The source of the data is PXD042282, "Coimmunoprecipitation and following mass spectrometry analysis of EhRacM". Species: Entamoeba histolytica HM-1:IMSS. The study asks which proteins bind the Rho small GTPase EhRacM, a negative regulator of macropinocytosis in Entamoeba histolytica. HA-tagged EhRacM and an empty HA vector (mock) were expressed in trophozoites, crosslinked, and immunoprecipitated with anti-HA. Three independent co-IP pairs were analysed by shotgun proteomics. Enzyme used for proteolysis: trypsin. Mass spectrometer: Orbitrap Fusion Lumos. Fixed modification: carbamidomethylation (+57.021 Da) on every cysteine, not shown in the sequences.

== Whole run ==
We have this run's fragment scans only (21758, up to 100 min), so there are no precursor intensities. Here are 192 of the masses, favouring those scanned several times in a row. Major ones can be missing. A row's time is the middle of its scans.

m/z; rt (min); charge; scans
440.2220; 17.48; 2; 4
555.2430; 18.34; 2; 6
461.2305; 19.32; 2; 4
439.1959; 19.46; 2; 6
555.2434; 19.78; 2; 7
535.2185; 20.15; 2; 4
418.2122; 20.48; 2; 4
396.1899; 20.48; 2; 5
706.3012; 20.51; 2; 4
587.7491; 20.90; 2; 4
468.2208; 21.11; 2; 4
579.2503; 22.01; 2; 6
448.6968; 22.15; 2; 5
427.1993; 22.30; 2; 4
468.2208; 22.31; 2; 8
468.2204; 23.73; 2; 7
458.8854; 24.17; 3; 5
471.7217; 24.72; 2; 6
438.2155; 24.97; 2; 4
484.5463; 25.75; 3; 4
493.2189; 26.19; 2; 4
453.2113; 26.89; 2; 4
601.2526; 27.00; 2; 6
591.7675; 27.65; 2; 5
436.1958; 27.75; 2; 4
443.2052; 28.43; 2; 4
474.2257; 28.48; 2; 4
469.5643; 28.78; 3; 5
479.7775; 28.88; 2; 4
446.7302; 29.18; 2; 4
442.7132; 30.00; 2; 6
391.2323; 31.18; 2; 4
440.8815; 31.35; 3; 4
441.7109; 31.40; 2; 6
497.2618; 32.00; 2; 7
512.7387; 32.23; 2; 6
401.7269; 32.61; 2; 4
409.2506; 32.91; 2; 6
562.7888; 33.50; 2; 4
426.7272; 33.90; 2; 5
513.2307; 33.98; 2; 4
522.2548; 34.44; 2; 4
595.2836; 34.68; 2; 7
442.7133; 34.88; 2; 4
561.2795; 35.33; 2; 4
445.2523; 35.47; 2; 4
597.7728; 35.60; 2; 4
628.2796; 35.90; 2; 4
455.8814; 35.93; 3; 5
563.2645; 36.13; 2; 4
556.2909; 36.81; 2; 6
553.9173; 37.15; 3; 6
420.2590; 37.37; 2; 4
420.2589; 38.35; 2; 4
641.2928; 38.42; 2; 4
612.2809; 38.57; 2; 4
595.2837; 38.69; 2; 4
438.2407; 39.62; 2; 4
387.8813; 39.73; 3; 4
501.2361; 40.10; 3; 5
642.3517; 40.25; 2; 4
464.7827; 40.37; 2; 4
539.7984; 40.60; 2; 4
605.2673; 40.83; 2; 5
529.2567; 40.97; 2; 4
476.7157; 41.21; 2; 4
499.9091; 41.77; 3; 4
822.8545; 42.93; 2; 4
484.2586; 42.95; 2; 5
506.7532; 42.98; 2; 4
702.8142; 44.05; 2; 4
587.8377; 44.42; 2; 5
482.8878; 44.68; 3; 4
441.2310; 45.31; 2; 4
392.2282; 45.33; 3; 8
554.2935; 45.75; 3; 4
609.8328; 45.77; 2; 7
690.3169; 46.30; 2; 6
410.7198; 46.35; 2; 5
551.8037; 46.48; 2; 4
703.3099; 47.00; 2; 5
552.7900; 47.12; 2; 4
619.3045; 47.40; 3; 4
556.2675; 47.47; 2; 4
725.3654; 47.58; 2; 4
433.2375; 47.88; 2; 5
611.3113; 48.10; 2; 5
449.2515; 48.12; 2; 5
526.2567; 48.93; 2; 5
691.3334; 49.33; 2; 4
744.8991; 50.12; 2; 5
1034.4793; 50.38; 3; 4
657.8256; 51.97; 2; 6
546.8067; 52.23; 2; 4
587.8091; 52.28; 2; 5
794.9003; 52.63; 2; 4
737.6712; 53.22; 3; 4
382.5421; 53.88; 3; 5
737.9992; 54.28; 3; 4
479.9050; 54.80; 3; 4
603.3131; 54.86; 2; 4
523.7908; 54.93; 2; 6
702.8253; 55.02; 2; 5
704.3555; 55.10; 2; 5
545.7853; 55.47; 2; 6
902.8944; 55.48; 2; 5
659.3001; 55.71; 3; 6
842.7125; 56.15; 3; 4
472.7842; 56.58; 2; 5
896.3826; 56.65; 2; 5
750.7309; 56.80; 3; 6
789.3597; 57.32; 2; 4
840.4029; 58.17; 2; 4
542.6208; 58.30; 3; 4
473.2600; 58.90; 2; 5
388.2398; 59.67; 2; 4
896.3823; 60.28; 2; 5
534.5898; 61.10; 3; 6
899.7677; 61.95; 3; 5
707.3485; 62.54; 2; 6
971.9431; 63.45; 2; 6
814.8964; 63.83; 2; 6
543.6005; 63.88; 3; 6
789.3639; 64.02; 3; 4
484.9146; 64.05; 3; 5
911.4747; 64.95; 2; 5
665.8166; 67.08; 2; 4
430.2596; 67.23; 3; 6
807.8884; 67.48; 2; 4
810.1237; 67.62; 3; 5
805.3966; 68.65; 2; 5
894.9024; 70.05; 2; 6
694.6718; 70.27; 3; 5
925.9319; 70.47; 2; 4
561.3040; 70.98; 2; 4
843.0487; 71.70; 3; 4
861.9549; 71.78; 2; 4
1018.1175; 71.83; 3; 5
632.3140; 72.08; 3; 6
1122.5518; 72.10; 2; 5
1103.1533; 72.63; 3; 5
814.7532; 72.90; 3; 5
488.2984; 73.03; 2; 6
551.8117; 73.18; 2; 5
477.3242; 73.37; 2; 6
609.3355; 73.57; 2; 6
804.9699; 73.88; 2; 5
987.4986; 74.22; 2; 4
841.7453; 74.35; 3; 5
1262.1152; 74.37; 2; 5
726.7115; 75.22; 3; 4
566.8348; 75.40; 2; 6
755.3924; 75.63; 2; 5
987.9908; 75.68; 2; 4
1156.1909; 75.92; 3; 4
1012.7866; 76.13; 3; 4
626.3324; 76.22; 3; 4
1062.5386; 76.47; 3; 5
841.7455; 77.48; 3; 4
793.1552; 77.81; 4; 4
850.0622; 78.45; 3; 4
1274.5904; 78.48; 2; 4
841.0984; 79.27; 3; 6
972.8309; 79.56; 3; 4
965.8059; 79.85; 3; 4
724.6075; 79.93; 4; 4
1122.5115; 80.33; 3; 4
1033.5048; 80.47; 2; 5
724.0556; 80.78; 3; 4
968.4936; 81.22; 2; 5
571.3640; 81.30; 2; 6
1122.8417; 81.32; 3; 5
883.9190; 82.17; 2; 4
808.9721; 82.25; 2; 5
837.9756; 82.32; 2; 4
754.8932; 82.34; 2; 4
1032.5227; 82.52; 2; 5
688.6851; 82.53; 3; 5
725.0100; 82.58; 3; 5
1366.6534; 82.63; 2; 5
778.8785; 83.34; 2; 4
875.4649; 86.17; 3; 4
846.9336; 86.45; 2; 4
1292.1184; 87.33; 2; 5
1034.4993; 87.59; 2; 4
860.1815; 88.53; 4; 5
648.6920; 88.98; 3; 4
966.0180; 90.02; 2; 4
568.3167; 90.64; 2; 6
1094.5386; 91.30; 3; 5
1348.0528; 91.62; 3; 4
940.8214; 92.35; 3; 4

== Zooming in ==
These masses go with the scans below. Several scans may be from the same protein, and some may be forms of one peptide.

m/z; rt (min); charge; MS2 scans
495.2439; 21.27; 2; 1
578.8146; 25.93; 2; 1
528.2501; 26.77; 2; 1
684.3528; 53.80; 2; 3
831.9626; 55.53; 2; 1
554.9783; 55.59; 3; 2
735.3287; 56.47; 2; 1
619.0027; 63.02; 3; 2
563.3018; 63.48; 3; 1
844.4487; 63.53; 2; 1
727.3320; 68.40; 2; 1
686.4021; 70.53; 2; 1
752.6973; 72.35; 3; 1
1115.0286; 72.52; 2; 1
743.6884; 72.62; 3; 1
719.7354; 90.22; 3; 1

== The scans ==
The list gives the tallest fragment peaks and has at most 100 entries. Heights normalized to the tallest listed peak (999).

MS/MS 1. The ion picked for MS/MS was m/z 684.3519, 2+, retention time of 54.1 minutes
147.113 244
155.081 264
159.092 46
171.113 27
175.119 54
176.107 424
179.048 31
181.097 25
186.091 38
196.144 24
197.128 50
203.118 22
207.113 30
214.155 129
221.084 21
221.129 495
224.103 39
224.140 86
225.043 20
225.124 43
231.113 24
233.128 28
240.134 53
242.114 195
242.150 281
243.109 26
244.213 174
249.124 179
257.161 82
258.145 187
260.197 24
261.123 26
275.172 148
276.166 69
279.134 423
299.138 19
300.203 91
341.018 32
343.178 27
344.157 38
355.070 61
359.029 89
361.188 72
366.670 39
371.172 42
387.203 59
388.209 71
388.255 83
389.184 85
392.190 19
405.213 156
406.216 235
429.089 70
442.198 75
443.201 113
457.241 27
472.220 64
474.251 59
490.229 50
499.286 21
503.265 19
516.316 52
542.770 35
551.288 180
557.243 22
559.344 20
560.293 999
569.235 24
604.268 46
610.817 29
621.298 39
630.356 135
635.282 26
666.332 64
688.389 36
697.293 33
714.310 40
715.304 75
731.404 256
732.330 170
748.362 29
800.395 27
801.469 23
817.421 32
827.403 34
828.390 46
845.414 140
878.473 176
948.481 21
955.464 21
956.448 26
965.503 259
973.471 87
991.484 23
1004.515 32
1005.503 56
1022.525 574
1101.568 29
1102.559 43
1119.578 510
Marked peaks:
147.113 → y1 +K
275.172 → y2 +Q
388.255 → y3 +I
516.316 → y4 +Q
630.356 → y5 +N
731.404 → y6 +T
878.473 → y7 +F
965.503 → y8 +S
1022.525 → y9 +G
1119.578 → y10 +P
560.293 → y10++
610.817 → y11++ +T
249.124 → b2 +FT
490.229 → b5 +PGS
257.161 → y2-H2O
258.145 → y2-NH3
499.286 → y4-NH3
948.481 → y8-NH3
474.251 → y8-H2O++
1004.515 → y9-H2O
1005.503 → y9-NH3
1101.568 → y10-H2O
1102.559 → y10-NH3
551.288 → y10-H2O++
231.113 → b2-H2O
472.220 → b5-H2O
221.129 → a2
155.081 → int PG
214.155 → int QI-CO
224.103 → int PGS-H2O
242.114 → int PGS
242.150 → int QI
243.109 → int NQ
344.157 → int TNQ
389.184 → int PGSF
457.241 → int TNQI
604.268 → int PGSFTN
Peptide call: FTPGSFTNQIQK
P(correct): 99%
From: Small ribosomal subunit protein uS2 (EHI_081410, C4M5A0)

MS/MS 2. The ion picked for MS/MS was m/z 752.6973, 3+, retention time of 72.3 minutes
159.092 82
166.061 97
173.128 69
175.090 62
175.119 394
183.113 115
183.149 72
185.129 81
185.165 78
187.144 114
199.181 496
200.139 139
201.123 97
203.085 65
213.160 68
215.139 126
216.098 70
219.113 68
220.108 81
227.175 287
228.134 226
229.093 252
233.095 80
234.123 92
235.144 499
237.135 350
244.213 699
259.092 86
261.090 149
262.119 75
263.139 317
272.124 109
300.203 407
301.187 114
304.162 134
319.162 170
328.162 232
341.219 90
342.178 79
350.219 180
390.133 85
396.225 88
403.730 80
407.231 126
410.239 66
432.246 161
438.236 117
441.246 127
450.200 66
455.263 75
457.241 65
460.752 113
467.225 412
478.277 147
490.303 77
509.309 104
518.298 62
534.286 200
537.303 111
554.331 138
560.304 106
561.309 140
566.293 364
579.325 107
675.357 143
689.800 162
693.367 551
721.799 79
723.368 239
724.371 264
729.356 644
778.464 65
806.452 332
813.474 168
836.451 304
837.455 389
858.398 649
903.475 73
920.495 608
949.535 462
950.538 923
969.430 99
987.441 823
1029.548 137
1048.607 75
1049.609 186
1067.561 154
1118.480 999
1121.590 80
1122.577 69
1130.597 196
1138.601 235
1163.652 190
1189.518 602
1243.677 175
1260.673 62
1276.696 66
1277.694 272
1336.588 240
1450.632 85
Marked peaks:
175.119 → y1 +R
304.162 → y2 +E
467.225 → y3 +Y
566.293 → y4 +V
729.356 → y5 +Y
858.398 → y6 +E
987.441 → y7 +E
1118.480 → y8 +M
1189.518 → y9 +A
1336.588 → y10 +F
1450.632 → y11 +N
237.135 → b2 +VH
350.219 → b3 +I
478.277 → b5 +GA
579.325 → b6 +T
693.367 → b7 +N
806.452 → b8 +L
403.730 → b8++
920.495 → b9 +N
460.752 → b9++
1067.561 → b10 +F
534.286 → b10++
1138.601 → b11 +A
450.200 → y3-NH3
969.430 → y7-H2O
561.309 → b6-H2O
675.357 → b7-H2O
903.475 → b9-NH3
175.090 → int AM-CO
200.139 → int NL-CO
203.085 → int AM
216.098 → int TN
219.113 → int FA
228.134 → int NL
233.095 → int ME-CO
234.123 → int NF-CO
235.144 → int YV-CO
259.092 → int EE
261.090 → int ME
262.119 → int NF
263.139 → int YV
342.178 → int NLN
390.133 → int MEE
Peptide call: VHIGATNLNFAMEEYVYER
P(correct): 99%
From: Small ribosomal subunit protein uS2 (EHI_081410, C4M5A0)
Probable co-eluting peptide: LLNNVILYQIGDK [z=2] - b2 227.175, y3 319.162, b3 341.219, y4 432.246, b4 455.263, b5 554.331, y5 560.304, y6 723.368, y7 836.451, y8 949.535, y9 1048.607, y11 1276.696

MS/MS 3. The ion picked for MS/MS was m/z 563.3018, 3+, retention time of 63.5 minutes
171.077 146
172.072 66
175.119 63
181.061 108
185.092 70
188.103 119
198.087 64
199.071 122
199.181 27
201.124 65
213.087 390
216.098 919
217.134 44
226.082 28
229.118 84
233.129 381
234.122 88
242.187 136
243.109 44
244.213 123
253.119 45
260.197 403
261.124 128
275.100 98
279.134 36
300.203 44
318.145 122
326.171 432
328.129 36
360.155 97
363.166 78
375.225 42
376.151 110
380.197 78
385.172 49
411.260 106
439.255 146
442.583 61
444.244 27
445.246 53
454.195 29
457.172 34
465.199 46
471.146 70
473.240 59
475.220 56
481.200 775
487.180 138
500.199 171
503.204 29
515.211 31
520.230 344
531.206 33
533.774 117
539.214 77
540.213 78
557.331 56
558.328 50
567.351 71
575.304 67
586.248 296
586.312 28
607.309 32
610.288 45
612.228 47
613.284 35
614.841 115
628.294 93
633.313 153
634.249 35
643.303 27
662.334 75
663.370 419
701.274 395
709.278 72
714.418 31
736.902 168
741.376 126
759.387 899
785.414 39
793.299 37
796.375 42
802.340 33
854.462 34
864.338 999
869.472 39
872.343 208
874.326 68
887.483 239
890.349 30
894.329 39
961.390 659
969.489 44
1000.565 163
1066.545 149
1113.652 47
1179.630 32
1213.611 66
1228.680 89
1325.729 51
Marked peaks:
260.197 → y2 +IK
375.225 → y3 +D
575.304 → y5 +AE
662.334 → y6 +S
759.387 → y7 +P
380.197 → y7++
887.483 → y8 +K
444.244 → y8++
1000.565 → y9 +L
1113.652 → y10 +I
557.331 → y10++
1228.680 → y11 +D
614.841 → y11++
1325.729 → y12 +P
663.370 → y12++
442.583 → y12+++
736.902 → y13++ +F
216.098 → b2 +TN
363.166 → b3 +F
242.187 → y2-H2O
741.376 → y7-H2O
869.472 → y8-H2O
785.414 → y14-NH3++
198.087 → b2-H2O
199.071 → b2-NH3
188.103 → a2
326.171 → int PDI
360.155 → int FPD
385.172 → int PSAE
439.255 → int PDIL
473.240 → int FPDI
500.199 → int PSAED
567.351 → int PDILK
613.284 → int PSAEDI
Peptide call: TNFPDILKPSAEDIK
P(correct): 99%
From: Small ribosomal subunit protein uS2 (EHI_081410, C4M5A0)

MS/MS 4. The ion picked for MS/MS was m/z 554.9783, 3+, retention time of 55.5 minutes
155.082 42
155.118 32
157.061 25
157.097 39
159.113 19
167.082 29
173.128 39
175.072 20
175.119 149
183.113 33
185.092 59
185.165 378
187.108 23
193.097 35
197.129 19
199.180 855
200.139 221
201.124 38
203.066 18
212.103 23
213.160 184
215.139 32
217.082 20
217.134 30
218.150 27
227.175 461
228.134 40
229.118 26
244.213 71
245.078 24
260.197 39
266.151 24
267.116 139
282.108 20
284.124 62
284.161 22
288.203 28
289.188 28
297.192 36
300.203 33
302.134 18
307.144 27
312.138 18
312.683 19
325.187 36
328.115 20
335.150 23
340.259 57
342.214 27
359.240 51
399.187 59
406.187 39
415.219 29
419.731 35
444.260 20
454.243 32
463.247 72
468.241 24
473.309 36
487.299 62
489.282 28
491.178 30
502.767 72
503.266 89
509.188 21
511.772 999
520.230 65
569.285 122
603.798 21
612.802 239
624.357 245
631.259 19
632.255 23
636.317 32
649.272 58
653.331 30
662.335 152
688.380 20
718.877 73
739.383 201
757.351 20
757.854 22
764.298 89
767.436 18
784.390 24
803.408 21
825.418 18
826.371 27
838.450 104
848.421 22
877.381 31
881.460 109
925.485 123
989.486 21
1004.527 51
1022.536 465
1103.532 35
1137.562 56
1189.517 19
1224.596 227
Marked peaks:
175.119 → y1 +R
288.203 → y2 +L
359.240 → y3 +A
487.299 → y4 +Q
624.357 → y5 +H
312.683 → y5++
739.383 → y6 +D
838.450 → y7 +V
419.731 → y7++
925.485 → y8 +S
463.247 → y8++
1022.536 → y9 +P
511.772 → y9++
1137.562 → y10 +D
569.285 → y10++
1224.596 → y11 +S
612.802 → y11++
662.335 → y12++ +V
718.877 → y13++ +I
227.175 → b2 +LI
340.259 → b3 +I
342.214 → y3-NH3
454.243 → y8-H2O++
1004.527 → y9-H2O
502.767 → y9-H2O++
603.798 → y11-H2O++
653.331 → y12-H2O++
199.180 → a2
157.097 → int PS-CO
159.113 → int VS-CO
167.082 → int PS-H2O
175.072 → int SD-CO
185.092 → int PS
185.165 → int IV-CO
187.108 → int VS
203.066 → int SD
213.160 → int IV
266.151 → int PSV-H2O
284.124 → int VSD-H2O
284.161 → int PSV
302.134 → int VSD
399.187 → int VSDP
415.219 → int IVSD
Peptide call: LIIVSDPSVDHQALR
P(correct): 99%
From: Small ribosomal subunit protein uS2 (EHI_081410, C4M5A0)
Probable co-eluting peptide: ISGGFVNWDGKPVCK [z=3] - b2 201.124, y2 307.144, y4 503.266, y6 688.380, y7 803.408, y8 989.486, y9 1103.532

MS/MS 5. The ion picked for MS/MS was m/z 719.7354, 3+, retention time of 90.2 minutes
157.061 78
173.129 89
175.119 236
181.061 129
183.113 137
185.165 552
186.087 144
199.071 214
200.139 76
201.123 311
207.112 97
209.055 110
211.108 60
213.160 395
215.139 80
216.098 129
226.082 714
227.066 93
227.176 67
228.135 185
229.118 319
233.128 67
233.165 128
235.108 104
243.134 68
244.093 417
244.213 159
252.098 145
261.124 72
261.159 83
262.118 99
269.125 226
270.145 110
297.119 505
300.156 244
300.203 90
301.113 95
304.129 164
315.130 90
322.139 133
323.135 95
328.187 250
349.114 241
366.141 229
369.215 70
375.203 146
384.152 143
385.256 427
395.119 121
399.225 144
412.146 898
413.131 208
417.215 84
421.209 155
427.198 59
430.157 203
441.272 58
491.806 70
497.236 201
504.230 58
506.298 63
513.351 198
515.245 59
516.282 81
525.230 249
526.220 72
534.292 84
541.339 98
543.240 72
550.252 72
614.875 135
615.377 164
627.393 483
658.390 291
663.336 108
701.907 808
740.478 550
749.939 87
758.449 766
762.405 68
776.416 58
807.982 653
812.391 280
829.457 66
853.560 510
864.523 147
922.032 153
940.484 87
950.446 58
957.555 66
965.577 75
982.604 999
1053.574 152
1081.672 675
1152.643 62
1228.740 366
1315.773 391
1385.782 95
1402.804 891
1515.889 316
Marked peaks:
175.119 → y1 +R
385.256 → y3 +PL
513.351 → y4 +K
627.393 → y5 +N
740.478 → y6 +L
853.560 → y7 +L
982.604 → y8 +E
491.806 → y8++
1081.672 → y9 +V
541.339 → y9++
1228.740 → y10 +F
614.875 → y10++
1315.773 → y11 +S
658.390 → y11++
1402.804 → y12 +S
701.907 → y12++
1515.889 → y13 +I
758.449 → y13++
807.982 → y14++ +V
864.523 → y15++ +I
922.032 → y16++ +D
957.555 → y17++ +A
244.093 → b2 +EN
315.130 → b3 +A
430.157 → b4 +D
543.240 → b5 +I
965.577 → y8-NH3
1385.782 → y12-NH3
749.939 → y13-NH3++
226.082 → b2-H2O
227.066 → b2-NH3
297.119 → b3-H2O
412.146 → b4-H2O
413.131 → b4-NH3
525.230 → b5-H2O
216.098 → a2
515.245 → a5
173.129 → int IS-CO
183.113 → int IS-H2O
185.165 → int IV-CO
186.087 → int NA
200.139 → int LN-CO
201.123 → int IS
207.112 → int SF-CO
213.160 → int IV
215.139 → int EL-CO
227.176 → int LL
228.135 → int LN
229.118 → int DI
235.108 → int SF
243.134 → int EL
300.156 → int ADI
301.113 → int NAD
304.129 → int SSF-H2O
322.139 → int SSF
328.187 → int DIV
399.225 → int ADIV
421.209 → int SSFV
441.272 → int DIVI
615.377 → y10++ isotope
Peptide call: ENADIVISSFVELLNKPLR
P(correct): 99%
From: AP-2 complex protein, putative (EHI_081400, B1N3T8)

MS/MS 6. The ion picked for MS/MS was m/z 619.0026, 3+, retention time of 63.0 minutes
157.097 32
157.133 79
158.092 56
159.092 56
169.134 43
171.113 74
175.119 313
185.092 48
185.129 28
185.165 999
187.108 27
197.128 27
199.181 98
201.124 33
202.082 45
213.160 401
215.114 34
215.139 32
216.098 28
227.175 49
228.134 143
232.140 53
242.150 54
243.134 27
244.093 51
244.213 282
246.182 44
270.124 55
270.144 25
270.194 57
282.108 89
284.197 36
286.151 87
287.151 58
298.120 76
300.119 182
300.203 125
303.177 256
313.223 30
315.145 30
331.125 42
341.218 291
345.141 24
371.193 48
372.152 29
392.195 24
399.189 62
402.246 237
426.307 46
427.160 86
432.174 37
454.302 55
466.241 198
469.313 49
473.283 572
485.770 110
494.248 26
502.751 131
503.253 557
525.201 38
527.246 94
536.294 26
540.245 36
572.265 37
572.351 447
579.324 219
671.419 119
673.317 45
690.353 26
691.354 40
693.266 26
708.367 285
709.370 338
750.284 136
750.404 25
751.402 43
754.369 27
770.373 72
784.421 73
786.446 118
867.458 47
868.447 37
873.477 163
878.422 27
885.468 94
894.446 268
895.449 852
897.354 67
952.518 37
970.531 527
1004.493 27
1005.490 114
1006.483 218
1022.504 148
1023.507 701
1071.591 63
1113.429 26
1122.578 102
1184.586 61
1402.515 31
Marked peaks:
175.119 → y1 +R
232.140 → y2 +G
303.177 → y3 +A
402.246 → y4 +V
473.283 → y5 +A
572.351 → y6 +V
671.419 → y7 +V
786.446 → y8 +D
873.477 → y9 +S
970.531 → y10 +P
485.770 → y10++
536.294 → y11++ +T
213.160 → b2 +VI
284.197 → b3 +A
341.218 → b4 +G
454.302 → b5 +I
784.421 → b8 +SNE
885.468 → b9 +T
1184.586 → b12 +PSD
158.092 → y1-NH3
215.114 → y2-NH3
286.151 → y3-NH3
952.518 → y10-H2O
867.458 → b9-H2O
868.447 → b9-NH3
185.165 → a2
313.223 → a4
426.307 → a5
157.097 → int PS-CO
157.133 → int IA-CO
171.113 → int GI
185.092 → int PS
185.129 → int IA
201.124 → int IS
202.082 → int SN
216.098 → int NE-CO
228.134 → int VAG
242.150 → int IAG
244.093 → int NE
282.108 → int PSD-H2O
300.119 → int PSD
331.125 → int SNE
345.141 → int NET
399.189 → int PSDV
432.174 → int SNET
Peptide call: VIAGISNETPSDVVAVAGR
P(correct): 99%
From: Small ribosomal subunit protein uS2 (EHI_081410, C4M5A0)
Probable co-eluting peptide: LVQWELYQR [z=2] - y3 466.241, y4 579.324, y5 708.367, y6 894.446, y7 1022.504

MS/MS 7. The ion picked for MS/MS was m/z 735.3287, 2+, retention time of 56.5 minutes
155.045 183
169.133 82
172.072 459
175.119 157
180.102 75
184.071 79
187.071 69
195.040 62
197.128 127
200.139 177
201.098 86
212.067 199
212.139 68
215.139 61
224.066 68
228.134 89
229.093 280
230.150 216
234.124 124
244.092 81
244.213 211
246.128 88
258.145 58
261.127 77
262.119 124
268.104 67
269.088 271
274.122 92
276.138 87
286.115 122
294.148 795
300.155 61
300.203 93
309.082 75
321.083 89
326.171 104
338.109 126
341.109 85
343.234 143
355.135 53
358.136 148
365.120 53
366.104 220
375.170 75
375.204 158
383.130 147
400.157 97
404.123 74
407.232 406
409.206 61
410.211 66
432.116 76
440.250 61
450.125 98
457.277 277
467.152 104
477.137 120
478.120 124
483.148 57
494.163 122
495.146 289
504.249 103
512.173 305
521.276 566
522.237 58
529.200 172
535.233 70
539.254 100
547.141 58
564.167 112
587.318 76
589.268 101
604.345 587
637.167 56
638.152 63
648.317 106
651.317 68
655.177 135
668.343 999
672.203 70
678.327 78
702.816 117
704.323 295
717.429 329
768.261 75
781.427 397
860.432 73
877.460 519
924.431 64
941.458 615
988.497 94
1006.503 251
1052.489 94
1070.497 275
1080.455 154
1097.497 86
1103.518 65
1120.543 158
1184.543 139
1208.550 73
Marked peaks:
294.148 → y2 +M(ox)K
407.232 → y3 +L
521.276 → y4 +N
668.343 → y5 +F
781.427 → y6 +I
941.458 → y7 +C
1070.497 → y8 +E
1184.543 → y9 +N
172.072 → b2 +GN
286.115 → b3 +N
400.157 → b4 +N
529.200 → b5 +E
230.150 → y2-CH4SO
276.138 → y2-H2O
343.234 → y3-CH4SO
457.277 → y4-CH4SO
504.249 → y4-NH3
604.345 → y5-CH4SO
651.317 → y5-NH3
717.429 → y6-CH4SO
877.460 → y7-CH4SO
924.431 → y7-NH3
1006.503 → y8-CH4SO
1052.489 → y8-H2O
1120.543 → y9-CH4SO
155.045 → b2-NH3
268.104 → b3-H2O
269.088 → b3-NH3
383.130 → b4-NH3
512.173 → b5-NH3
672.203 → b6-NH3
358.136 → int NNE
375.170 → int NLM(ox)
375.204 → int IFN
404.123 → int NEC
522.237 → int FNLM(ox)
535.233 → int CIFN
Peptide call: GNNNECIFNLM(ox)K
P(correct): 99%
From: Small ribosomal subunit protein uS2 (EHI_081410, C4M5A0)

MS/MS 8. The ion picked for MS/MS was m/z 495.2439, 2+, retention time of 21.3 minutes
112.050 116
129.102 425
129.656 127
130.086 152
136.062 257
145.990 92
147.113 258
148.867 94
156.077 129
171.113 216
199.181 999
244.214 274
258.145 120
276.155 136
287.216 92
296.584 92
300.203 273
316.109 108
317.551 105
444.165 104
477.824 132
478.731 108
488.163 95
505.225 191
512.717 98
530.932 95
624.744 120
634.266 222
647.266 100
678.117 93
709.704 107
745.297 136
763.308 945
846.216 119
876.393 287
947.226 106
Marked peaks:
147.113 → y1 +K
276.155 → y2 +E
505.225 → y4 +ND
634.266 → y5 +E
763.308 → y6 +E
876.393 → y7 +I
129.102 → y1-H2O
130.086 → y1-NH3
258.145 → y2-H2O
745.297 → y6-H2O
199.181 → a2
488.163 → int EEND
Peptide call: IIEENDEK
P(correct): 99%
From: BAR domain-containing protein (EHI_035790, C4LY06)

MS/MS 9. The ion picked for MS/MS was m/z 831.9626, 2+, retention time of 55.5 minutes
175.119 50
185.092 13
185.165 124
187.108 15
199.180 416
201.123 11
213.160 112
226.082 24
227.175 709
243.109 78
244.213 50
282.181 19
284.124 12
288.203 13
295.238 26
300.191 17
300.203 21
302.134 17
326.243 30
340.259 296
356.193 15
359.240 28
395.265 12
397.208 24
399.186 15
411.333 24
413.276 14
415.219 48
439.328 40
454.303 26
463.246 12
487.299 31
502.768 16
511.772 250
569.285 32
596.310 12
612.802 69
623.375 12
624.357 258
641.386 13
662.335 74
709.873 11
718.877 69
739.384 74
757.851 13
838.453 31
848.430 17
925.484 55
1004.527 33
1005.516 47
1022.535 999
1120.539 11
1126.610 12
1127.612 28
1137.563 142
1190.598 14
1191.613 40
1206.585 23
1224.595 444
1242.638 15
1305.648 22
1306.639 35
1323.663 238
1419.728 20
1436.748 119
The same neutral mass as scan 4, in a different charge state and at about the same time. Shared peaks include scan 4's y9, y9++, y10, y10++, y11, y11++, y12++ and y13++.
Marked peaks:
175.119 → y1 +R
288.203 → y2 +L
359.240 → y3 +A
487.299 → y4 +Q
624.357 → y5 +H
739.384 → y6 +D
838.453 → y7 +V
925.484 → y8 +S
463.246 → y8++
1022.535 → y9 +P
511.772 → y9++
1137.563 → y10 +D
569.285 → y10++
1224.595 → y11 +S
612.802 → y11++
1323.663 → y12 +V
662.335 → y12++
1436.748 → y13 +I
718.877 → y13++
227.175 → b2 +LI
340.259 → b3 +I
439.328 → b4 +V
641.386 → b6 +SD
1004.527 → y9-H2O
1005.516 → y9-NH3
502.768 → y9-H2O++
1120.539 → y10-NH3
1206.585 → y11-H2O
1305.648 → y12-H2O
1306.639 → y12-NH3
1419.728 → y13-NH3
709.873 → y13-H2O++
623.375 → b6-H2O
199.180 → a2
411.333 → a4
185.092 → int PS
185.165 → int IV-CO
187.108 → int VS
213.160 → int IV
282.181 → int IVS-H2O
284.124 → int VSD-H2O
300.191 → int IVS
302.134 → int VSD
326.243 → int IIV
399.186 → int VSDP
413.276 → int IIVS
415.219 → int IVSD
Peptide call: LIIVSDPSVDHQALR
P(correct): 99%
From: Small ribosomal subunit protein uS2 (EHI_081410, C4M5A0)

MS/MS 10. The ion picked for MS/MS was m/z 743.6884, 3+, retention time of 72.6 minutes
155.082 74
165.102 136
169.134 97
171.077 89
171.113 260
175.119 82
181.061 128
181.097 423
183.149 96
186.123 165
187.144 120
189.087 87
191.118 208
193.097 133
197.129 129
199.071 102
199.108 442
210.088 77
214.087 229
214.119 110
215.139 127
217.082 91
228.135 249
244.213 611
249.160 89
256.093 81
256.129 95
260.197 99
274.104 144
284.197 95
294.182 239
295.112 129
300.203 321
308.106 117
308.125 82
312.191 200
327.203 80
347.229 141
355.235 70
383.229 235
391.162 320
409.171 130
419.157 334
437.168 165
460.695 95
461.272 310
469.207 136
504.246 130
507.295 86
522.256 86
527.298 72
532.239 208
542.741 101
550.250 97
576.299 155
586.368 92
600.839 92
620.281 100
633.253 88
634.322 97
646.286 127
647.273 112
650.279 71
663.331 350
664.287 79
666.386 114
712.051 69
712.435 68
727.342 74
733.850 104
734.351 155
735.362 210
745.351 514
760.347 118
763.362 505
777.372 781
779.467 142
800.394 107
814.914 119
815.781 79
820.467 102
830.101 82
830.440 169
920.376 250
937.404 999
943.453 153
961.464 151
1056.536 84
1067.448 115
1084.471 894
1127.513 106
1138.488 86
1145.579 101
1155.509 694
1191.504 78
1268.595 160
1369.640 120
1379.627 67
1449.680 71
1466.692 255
Marked peaks:
260.197 → y2 +LK
347.229 → y3 +S
461.272 → y4 +N
576.299 → y5 +D
663.331 → y6 +S
777.372 → y7 +N
937.404 → y8 +C
469.207 → y8++
1084.471 → y9 +F
542.741 → y9++
1155.509 → y10 +A
1268.595 → y11 +I
1369.640 → y12 +T
1466.692 → y13 +P
733.850 → y13++
217.082 → b2 +ES
274.104 → b3 +G
437.168 → b4 +Y
550.250 → b5 +I
664.287 → b6 +N
763.362 → b7 +V
961.464 → b9 +PT
1145.579 → b11 +IA
760.347 → y7-NH3
920.376 → y8-NH3
460.695 → y8-NH3++
1067.448 → y9-NH3
1138.488 → y10-NH3
1449.680 → y13-NH3
199.071 → b2-H2O
256.093 → b3-H2O
419.157 → b4-H2O
532.239 → b5-H2O
646.286 → b6-H2O
647.273 → b6-NH3
745.351 → b7-H2O
943.453 → b9-H2O
1056.536 → b10-H2O
189.087 → a2
409.171 → a4
522.256 → a5
735.362 → a7
169.134 → int VP-CO
171.113 → int PT-CO
181.097 → int PT-H2O
186.123 → int NV-CO
187.144 → int TI-CO
197.129 → int VP
199.108 → int PT
214.119 → int NV
215.139 → int TI
228.135 → int IN
294.182 → int PTI-H2O
308.106 → int FC
308.125 → int SGY
312.191 → int PTI
327.203 → int INV
383.229 → int PTIA
734.351 → y13++ isotope
Peptide call: ESGYINVPTIAFCNSDNSLK
P(correct): 99%
From: Small ribosomal subunit protein uS2 (EHI_081410, C4M5A0)

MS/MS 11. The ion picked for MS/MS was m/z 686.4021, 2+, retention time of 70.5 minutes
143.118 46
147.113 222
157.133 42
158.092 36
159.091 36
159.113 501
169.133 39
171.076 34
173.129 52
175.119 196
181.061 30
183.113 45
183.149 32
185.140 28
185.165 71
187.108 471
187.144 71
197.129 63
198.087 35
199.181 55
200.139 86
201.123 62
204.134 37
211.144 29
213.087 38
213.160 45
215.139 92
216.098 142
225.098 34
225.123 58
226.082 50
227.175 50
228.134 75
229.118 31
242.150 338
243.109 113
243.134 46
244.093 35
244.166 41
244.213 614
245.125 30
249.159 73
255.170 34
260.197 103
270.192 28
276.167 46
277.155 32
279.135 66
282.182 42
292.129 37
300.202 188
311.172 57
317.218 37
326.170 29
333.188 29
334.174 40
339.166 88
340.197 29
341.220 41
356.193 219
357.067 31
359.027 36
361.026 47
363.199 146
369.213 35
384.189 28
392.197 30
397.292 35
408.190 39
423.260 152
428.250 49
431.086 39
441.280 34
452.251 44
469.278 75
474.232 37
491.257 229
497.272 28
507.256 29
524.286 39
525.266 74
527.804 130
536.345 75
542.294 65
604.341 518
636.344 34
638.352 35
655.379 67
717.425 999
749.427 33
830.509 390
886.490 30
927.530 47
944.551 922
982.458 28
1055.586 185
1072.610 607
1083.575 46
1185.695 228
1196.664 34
Marked peaks:
175.119 → y1 +R
276.167 → y2 +T
363.199 → y3 +S
491.257 → y4 +Q
604.341 → y5 +I
717.425 → y6 +I
830.509 → y7 +I
944.551 → y8 +N
1072.610 → y9 +Q
1185.695 → y10 +I
187.108 → b2 +SV
428.250 → b4 +IQ
542.294 → b5 +N
655.379 → b6 +I
158.092 → y1-NH3
474.232 → y4-NH3
927.530 → y8-NH3
1055.586 → y9-NH3
527.804 → y9-H2O++
282.182 → b3-H2O
524.286 → b5-H2O
525.266 → b5-NH3
638.352 → b6-NH3
159.113 → a2
185.165 → int VI-CO
198.087 → int QS-H2O
199.181 → int II-CO
200.139 → int NI-CO
213.160 → int VI
216.098 → int QS
227.175 → int II
228.134 → int NI
242.150 → int IQ
243.109 → int QN
341.220 → int VIQ
356.193 → int IQN
469.278 → int IQNI
Peptide call: SVIQNIIIQSTR
P(correct): 99%
From: AP-2 complex protein, putative (EHI_081400, B1N3T8)

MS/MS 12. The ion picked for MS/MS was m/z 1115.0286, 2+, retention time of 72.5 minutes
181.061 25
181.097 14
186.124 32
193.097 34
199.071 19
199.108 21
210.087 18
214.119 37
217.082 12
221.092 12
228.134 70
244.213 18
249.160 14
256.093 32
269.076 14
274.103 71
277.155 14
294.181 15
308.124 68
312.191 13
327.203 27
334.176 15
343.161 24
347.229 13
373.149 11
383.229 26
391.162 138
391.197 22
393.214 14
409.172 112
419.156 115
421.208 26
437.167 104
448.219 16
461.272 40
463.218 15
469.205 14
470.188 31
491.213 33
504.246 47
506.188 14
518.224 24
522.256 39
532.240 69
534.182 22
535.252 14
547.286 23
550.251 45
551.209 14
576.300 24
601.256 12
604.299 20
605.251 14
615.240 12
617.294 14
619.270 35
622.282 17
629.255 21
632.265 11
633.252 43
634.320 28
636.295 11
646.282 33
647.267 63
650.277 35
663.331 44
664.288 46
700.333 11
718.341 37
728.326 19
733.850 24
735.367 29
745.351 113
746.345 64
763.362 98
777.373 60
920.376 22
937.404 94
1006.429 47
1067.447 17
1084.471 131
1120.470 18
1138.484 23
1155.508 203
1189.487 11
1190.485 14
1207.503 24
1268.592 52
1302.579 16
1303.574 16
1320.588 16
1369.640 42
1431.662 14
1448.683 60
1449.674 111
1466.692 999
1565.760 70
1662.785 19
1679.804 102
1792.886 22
Same neutral mass as scan 10, in a different charge state and at about the same time. Shared peaks include that scan's y7, y8, y9, y10, y11, y12, y13 and y13++.
Marked peaks:
347.229 → y3 +SLK
461.272 → y4 +N
576.300 → y5 +D
663.331 → y6 +S
777.373 → y7 +N
937.404 → y8 +C
1084.471 → y9 +F
1155.508 → y10 +A
1268.592 → y11 +I
1369.640 → y12 +T
1466.692 → y13 +P
733.850 → y13++
1565.760 → y14 +V
1679.804 → y15 +N
1792.886 → y16 +I
217.082 → b2 +ES
274.103 → b3 +G
437.167 → b4 +Y
550.251 → b5 +I
664.288 → b6 +N
763.362 → b7 +V
920.376 → y8-NH3
1067.447 → y9-NH3
1138.484 → y10-NH3
1448.683 → y13-H2O
1449.674 → y13-NH3
1662.785 → y15-NH3
199.071 → b2-H2O
256.093 → b3-H2O
419.156 → b4-H2O
532.240 → b5-H2O
646.282 → b6-H2O
647.267 → b6-NH3
745.351 → b7-H2O
409.172 → a4
522.256 → a5
636.295 → a6
735.367 → a7
181.097 → int PT-H2O
186.124 → int NV-CO
193.097 → int GY-CO
199.108 → int PT
214.119 → int NV
221.092 → int GY
228.134 → int IN
249.160 → int YI-CO
277.155 → int YI
294.181 → int PTI-H2O
308.124 → int SGY
312.191 → int PTI
327.203 → int INV
334.176 → int GYI
383.229 → int PTIA
391.197 → int YIN
421.208 → int SGYI
448.219 → int GYIN
Peptide call: ESGYINVPTIAFCNSDNSLK
P(correct): 99%
From: Small ribosomal subunit protein uS2 (EHI_081410, C4M5A0)

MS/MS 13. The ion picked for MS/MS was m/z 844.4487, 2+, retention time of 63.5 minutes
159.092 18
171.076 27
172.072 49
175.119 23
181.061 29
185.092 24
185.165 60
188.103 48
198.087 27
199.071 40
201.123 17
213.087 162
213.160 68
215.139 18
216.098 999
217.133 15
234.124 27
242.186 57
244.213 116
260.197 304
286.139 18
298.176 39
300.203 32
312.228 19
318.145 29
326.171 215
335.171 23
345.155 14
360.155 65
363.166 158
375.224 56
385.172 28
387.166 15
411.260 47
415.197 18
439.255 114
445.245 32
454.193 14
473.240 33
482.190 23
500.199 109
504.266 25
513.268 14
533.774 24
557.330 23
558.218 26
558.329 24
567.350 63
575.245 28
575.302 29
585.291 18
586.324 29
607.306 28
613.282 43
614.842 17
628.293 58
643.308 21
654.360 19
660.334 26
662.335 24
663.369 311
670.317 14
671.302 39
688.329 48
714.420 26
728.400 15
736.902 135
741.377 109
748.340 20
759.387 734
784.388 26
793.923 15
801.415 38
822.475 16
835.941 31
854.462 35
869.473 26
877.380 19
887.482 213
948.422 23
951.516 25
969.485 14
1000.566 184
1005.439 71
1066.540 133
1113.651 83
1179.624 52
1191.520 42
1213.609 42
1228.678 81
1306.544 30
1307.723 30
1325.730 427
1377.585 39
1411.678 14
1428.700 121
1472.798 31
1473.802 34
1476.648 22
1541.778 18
Same neutral mass as scan 3, in a different charge state and at about the same time. Recurring here: that scan's y9, y10, y10++, y11, y11++, y12, y12++ and y13++.
Marked peaks:
260.197 → y2 +IK
375.224 → y3 +D
504.266 → y4 +E
575.302 → y5 +A
662.335 → y6 +S
759.387 → y7 +P
887.482 → y8 +K
1000.566 → y9 +L
1113.651 → y10 +I
557.330 → y10++
1228.678 → y11 +D
614.842 → y11++
1325.730 → y12 +P
663.369 → y12++
1472.798 → y13 +F
736.902 → y13++
793.923 → y14++ +N
216.098 → b2 +TN
363.166 → b3 +F
575.245 → b5 +PD
688.329 → b6 +I
801.415 → b7 +L
1428.700 → b13
1541.778 → b14 +I
242.186 → y2-H2O
741.377 → y7-H2O
869.473 → y8-H2O
1307.723 → y12-H2O
654.360 → y12-H2O++
198.087 → b2-H2O
199.071 → b2-NH3
345.155 → b3-H2O
558.218 → b5-NH3
670.317 → b6-H2O
671.302 → b6-NH3
784.388 → b7-NH3
1411.678 → b13-NH3
188.103 → a2
335.171 → a3
660.334 → a6
835.941 → p-NH3++
185.092 → int PS
213.087 → int PD
326.171 → int PDI
360.155 → int FPD
385.172 → int PSAE
439.255 → int PDIL
473.240 → int FPDI
500.199 → int PSAED
567.350 → int PDILK
613.282 → int PSAEDI
1473.802 → y13 isotope
Peptide call: TNFPDILKPSAEDIK
P(correct): 99%
From: Small ribosomal subunit protein uS2 (EHI_081410, C4M5A0)

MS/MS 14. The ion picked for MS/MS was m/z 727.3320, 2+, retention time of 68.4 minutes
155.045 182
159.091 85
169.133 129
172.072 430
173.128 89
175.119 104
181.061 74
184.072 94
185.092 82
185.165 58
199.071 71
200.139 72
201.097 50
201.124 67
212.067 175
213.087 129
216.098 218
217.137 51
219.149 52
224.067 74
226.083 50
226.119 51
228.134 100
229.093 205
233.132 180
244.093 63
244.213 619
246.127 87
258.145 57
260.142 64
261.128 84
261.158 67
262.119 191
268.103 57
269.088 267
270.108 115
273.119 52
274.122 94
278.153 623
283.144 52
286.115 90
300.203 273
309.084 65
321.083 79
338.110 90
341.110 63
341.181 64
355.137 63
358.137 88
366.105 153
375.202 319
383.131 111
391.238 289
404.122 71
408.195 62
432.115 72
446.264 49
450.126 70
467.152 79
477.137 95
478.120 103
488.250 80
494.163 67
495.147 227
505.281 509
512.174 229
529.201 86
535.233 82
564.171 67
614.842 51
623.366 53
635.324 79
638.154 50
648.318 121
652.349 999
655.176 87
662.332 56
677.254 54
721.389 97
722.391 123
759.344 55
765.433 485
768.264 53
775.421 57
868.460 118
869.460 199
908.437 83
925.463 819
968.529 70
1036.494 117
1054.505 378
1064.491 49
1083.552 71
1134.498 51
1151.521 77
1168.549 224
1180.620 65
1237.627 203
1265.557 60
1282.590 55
Compared with scan 7, this peptide measures about 15.99 Da lighter. Recurring here: scan 7's b2, b3 and b5. Shifted by that mass: that scan's y2 to 278.153, y3 to 391.238, y4 to 505.281, y5 to 652.349, y6 to 765.433.
Marked peaks:
278.153 → y2 +MK
391.238 → y3 +L
505.281 → y4 +N
652.349 → y5 +F
765.433 → y6 +I
925.463 → y7 +C
1054.505 → y8 +E
1168.549 → y9 +N
1282.590 → y10 +N
172.072 → b2 +GN
286.115 → b3 +N
529.201 → b5 +NE
260.142 → y2-H2O
261.128 → y2-NH3
488.250 → y4-NH3
635.324 → y5-NH3
908.437 → y7-NH3
1036.494 → y8-H2O
1151.521 → y9-NH3
1265.557 → y10-NH3
155.045 → b2-NH3
268.103 → b3-H2O
269.088 → b3-NH3
383.131 → b4-NH3
512.174 → b5-NH3
200.139 → int NL-CO
201.097 → int NN-CO
216.098 → int NE-CO
226.083 → int NE-H2O
228.134 → int NL
229.093 → int NN
244.093 → int NE
246.127 → int CI-CO
261.158 → int IF
262.119 → int FN
274.122 → int CI
358.137 → int NNE
375.202 → int IFN
404.122 → int NEC
535.233 → int CIFN
Peptide call: GNNNECIFNLMK
P(correct): 99%
From: Small ribosomal subunit protein uS2 (EHI_081410, C4M5A0)

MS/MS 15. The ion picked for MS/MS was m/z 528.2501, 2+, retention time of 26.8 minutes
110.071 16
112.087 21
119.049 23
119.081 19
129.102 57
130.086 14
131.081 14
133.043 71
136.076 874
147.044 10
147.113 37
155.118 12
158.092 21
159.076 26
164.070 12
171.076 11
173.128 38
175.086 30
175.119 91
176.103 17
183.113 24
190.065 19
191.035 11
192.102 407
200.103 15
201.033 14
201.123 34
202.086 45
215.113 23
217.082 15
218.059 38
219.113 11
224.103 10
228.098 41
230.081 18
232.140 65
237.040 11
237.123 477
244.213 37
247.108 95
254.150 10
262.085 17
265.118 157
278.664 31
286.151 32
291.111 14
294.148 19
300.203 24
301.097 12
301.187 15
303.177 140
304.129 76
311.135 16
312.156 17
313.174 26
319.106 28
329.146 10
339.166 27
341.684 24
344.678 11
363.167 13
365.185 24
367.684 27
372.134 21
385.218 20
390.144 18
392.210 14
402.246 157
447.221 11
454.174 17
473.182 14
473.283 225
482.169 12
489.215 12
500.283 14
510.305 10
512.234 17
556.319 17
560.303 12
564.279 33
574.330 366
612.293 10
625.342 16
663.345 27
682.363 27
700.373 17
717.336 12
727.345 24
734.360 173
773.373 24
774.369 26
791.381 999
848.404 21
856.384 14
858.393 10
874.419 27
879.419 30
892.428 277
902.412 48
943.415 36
Marked peaks:
175.119 → y1 +R
232.140 → y2 +G
303.177 → y3 +A
402.246 → y4 +V
473.283 → y5 +A
574.330 → y6 +T
734.360 → y7 +C
367.684 → y7++
791.381 → y8 +G
892.428 → y9 +T
265.118 → b2 +YT
482.169 → b4 +GC
158.092 → y1-NH3
215.113 → y2-NH3
286.151 → y3-NH3
385.218 → y4-NH3
556.319 → y6-H2O
278.664 → y6-H2O++
717.336 → y7-NH3
773.373 → y8-H2O
874.419 → y9-H2O
247.108 → b2-H2O
304.129 → b3-H2O
237.123 → a2
294.148 → a3
454.174 → a4
131.081 → int TG-CO
159.076 → int TG
190.065 → int GC-CO
218.059 → int GC
262.085 → int CT
301.097 → int TGC-H2O
319.106 → int TGC
390.144 → int GCTA
112.087 → R-NH3 immonium
133.043 → C(cam) immonium
136.076 → Y immonium
Peptide call: YTGCTAVAGR
P(correct): 99%
From: Small ribosomal subunit protein uS2 (EHI_081410, C4M5A0)

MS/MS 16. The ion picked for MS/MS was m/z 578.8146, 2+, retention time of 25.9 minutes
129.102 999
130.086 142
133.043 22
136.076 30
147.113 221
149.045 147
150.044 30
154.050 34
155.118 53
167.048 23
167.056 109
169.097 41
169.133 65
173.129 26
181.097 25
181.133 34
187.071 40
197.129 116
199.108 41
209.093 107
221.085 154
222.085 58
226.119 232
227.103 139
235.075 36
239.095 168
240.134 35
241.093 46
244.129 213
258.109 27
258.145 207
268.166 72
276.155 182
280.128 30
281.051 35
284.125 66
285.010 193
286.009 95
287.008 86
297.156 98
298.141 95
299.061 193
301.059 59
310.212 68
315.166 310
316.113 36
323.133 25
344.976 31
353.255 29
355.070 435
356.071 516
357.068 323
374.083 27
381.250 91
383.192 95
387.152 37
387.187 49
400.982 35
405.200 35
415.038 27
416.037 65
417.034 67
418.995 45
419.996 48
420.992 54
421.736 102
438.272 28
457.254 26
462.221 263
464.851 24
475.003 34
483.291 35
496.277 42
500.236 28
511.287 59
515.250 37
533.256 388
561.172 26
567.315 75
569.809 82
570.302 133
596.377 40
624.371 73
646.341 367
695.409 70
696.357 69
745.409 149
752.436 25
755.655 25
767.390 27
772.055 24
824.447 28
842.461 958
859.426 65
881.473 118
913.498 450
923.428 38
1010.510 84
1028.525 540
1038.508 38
Marked peaks:
147.113 → y1 +K
276.155 → y2 +E
405.200 → y3 +E
462.221 → y4 +G
533.256 → y5 +A
646.341 → y6 +I
745.409 → y7 +V
842.461 → y8 +P
421.736 → y8++
913.498 → y9 +A
457.254 → y9++
1028.525 → y10 +D
244.129 → b2 +KD
315.166 → b3 +A
511.287 → b5 +PV
624.371 → b6 +I
695.409 → b7 +A
752.436 → b8 +G
881.473 → b9 +E
1010.510 → b10 +E
129.102 → y1-H2O
130.086 → y1-NH3
258.145 → y2-H2O
387.187 → y3-H2O
515.250 → y5-H2O
824.447 → y8-H2O
226.119 → b2-H2O
227.103 → b2-NH3
297.156 → b3-H2O
298.141 → b3-NH3
483.291 → a5
596.377 → a6
569.809 → p-H2O++
570.302 → p-NH3++
169.097 → int AP
169.133 → int PV-CO
187.071 → int DA
197.129 → int PV
258.109 → int AGE
268.166 → int APV
284.125 → int DAP
310.212 → int PVI
316.113 → int GEE
381.250 → int APVI
383.192 → int DAPV
387.152 → int AGEE
438.272 → int PVIAG
567.315 → int PVIAGE
Peptide call: KDAPVIAGEEK
P(correct): 99%
From: Small ribosomal subunit protein uS2 (EHI_081410, C4M5A0)

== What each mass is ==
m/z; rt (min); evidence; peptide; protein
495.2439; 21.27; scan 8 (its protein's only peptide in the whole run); IIEENDEK; BAR domain-containing protein (C4LY06) (rests on one peptide)
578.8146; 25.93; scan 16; KDAPVIAGEEK; Small ribosomal subunit protein uS2 (C4M5A0)
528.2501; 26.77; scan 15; YTGCTAVAGR; Small ribosomal subunit protein uS2 (C4M5A0)
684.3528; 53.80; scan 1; FTPGSFTNQIQK; Small ribosomal subunit protein uS2 (C4M5A0)
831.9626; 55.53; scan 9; LIIVSDPSVDHQALR; Small ribosomal subunit protein uS2 (C4M5A0)
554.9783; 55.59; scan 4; LIIVSDPSVDHQALR; Small ribosomal subunit protein uS2 (C4M5A0)
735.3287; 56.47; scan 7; GNNNECIFNLM(ox)K; Small ribosomal subunit protein uS2 (C4M5A0)
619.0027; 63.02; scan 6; VIAGISNETPSDVVAVAGR; Small ribosomal subunit protein uS2 (C4M5A0)
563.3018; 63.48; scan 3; TNFPDILKPSAEDIK; Small ribosomal subunit protein uS2 (C4M5A0)
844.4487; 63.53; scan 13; TNFPDILKPSAEDIK; Small ribosomal subunit protein uS2 (C4M5A0)
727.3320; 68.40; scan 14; GNNNECIFNLMK; Small ribosomal subunit protein uS2 (C4M5A0)
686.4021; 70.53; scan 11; SVIQNIIIQSTR; AP-2 complex protein, putative (B1N3T8)
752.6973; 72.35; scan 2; VHIGATNLNFAMEEYVYER; Small ribosomal subunit protein uS2 (C4M5A0)
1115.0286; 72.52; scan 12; ESGYINVPTIAFCNSDNSLK; Small ribosomal subunit protein uS2 (C4M5A0)
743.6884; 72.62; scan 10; ESGYINVPTIAFCNSDNSLK; Small ribosomal subunit protein uS2 (C4M5A0)
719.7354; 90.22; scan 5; ENADIVISSFVELLNKPLR; AP-2 complex protein, putative (B1N3T8)

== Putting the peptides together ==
- Scans 1, 2, 3, 4, 6, 7, 9, 10, 12, 13, 14, 15 and 16: 9 peptides of Small ribosomal subunit protein uS2 (EHI_081410, C4M5A0). These scans cover residues 7-21, 28-58, 69-87, 100-121, 128-162 and 218-228 of its 254 residues.
- Scans 5 and 11: 2 peptides of AP-2 complex protein, putative (EHI_081400, B1N3T8). These scans cover residues 27-38 and 378-396 of its 541 residues.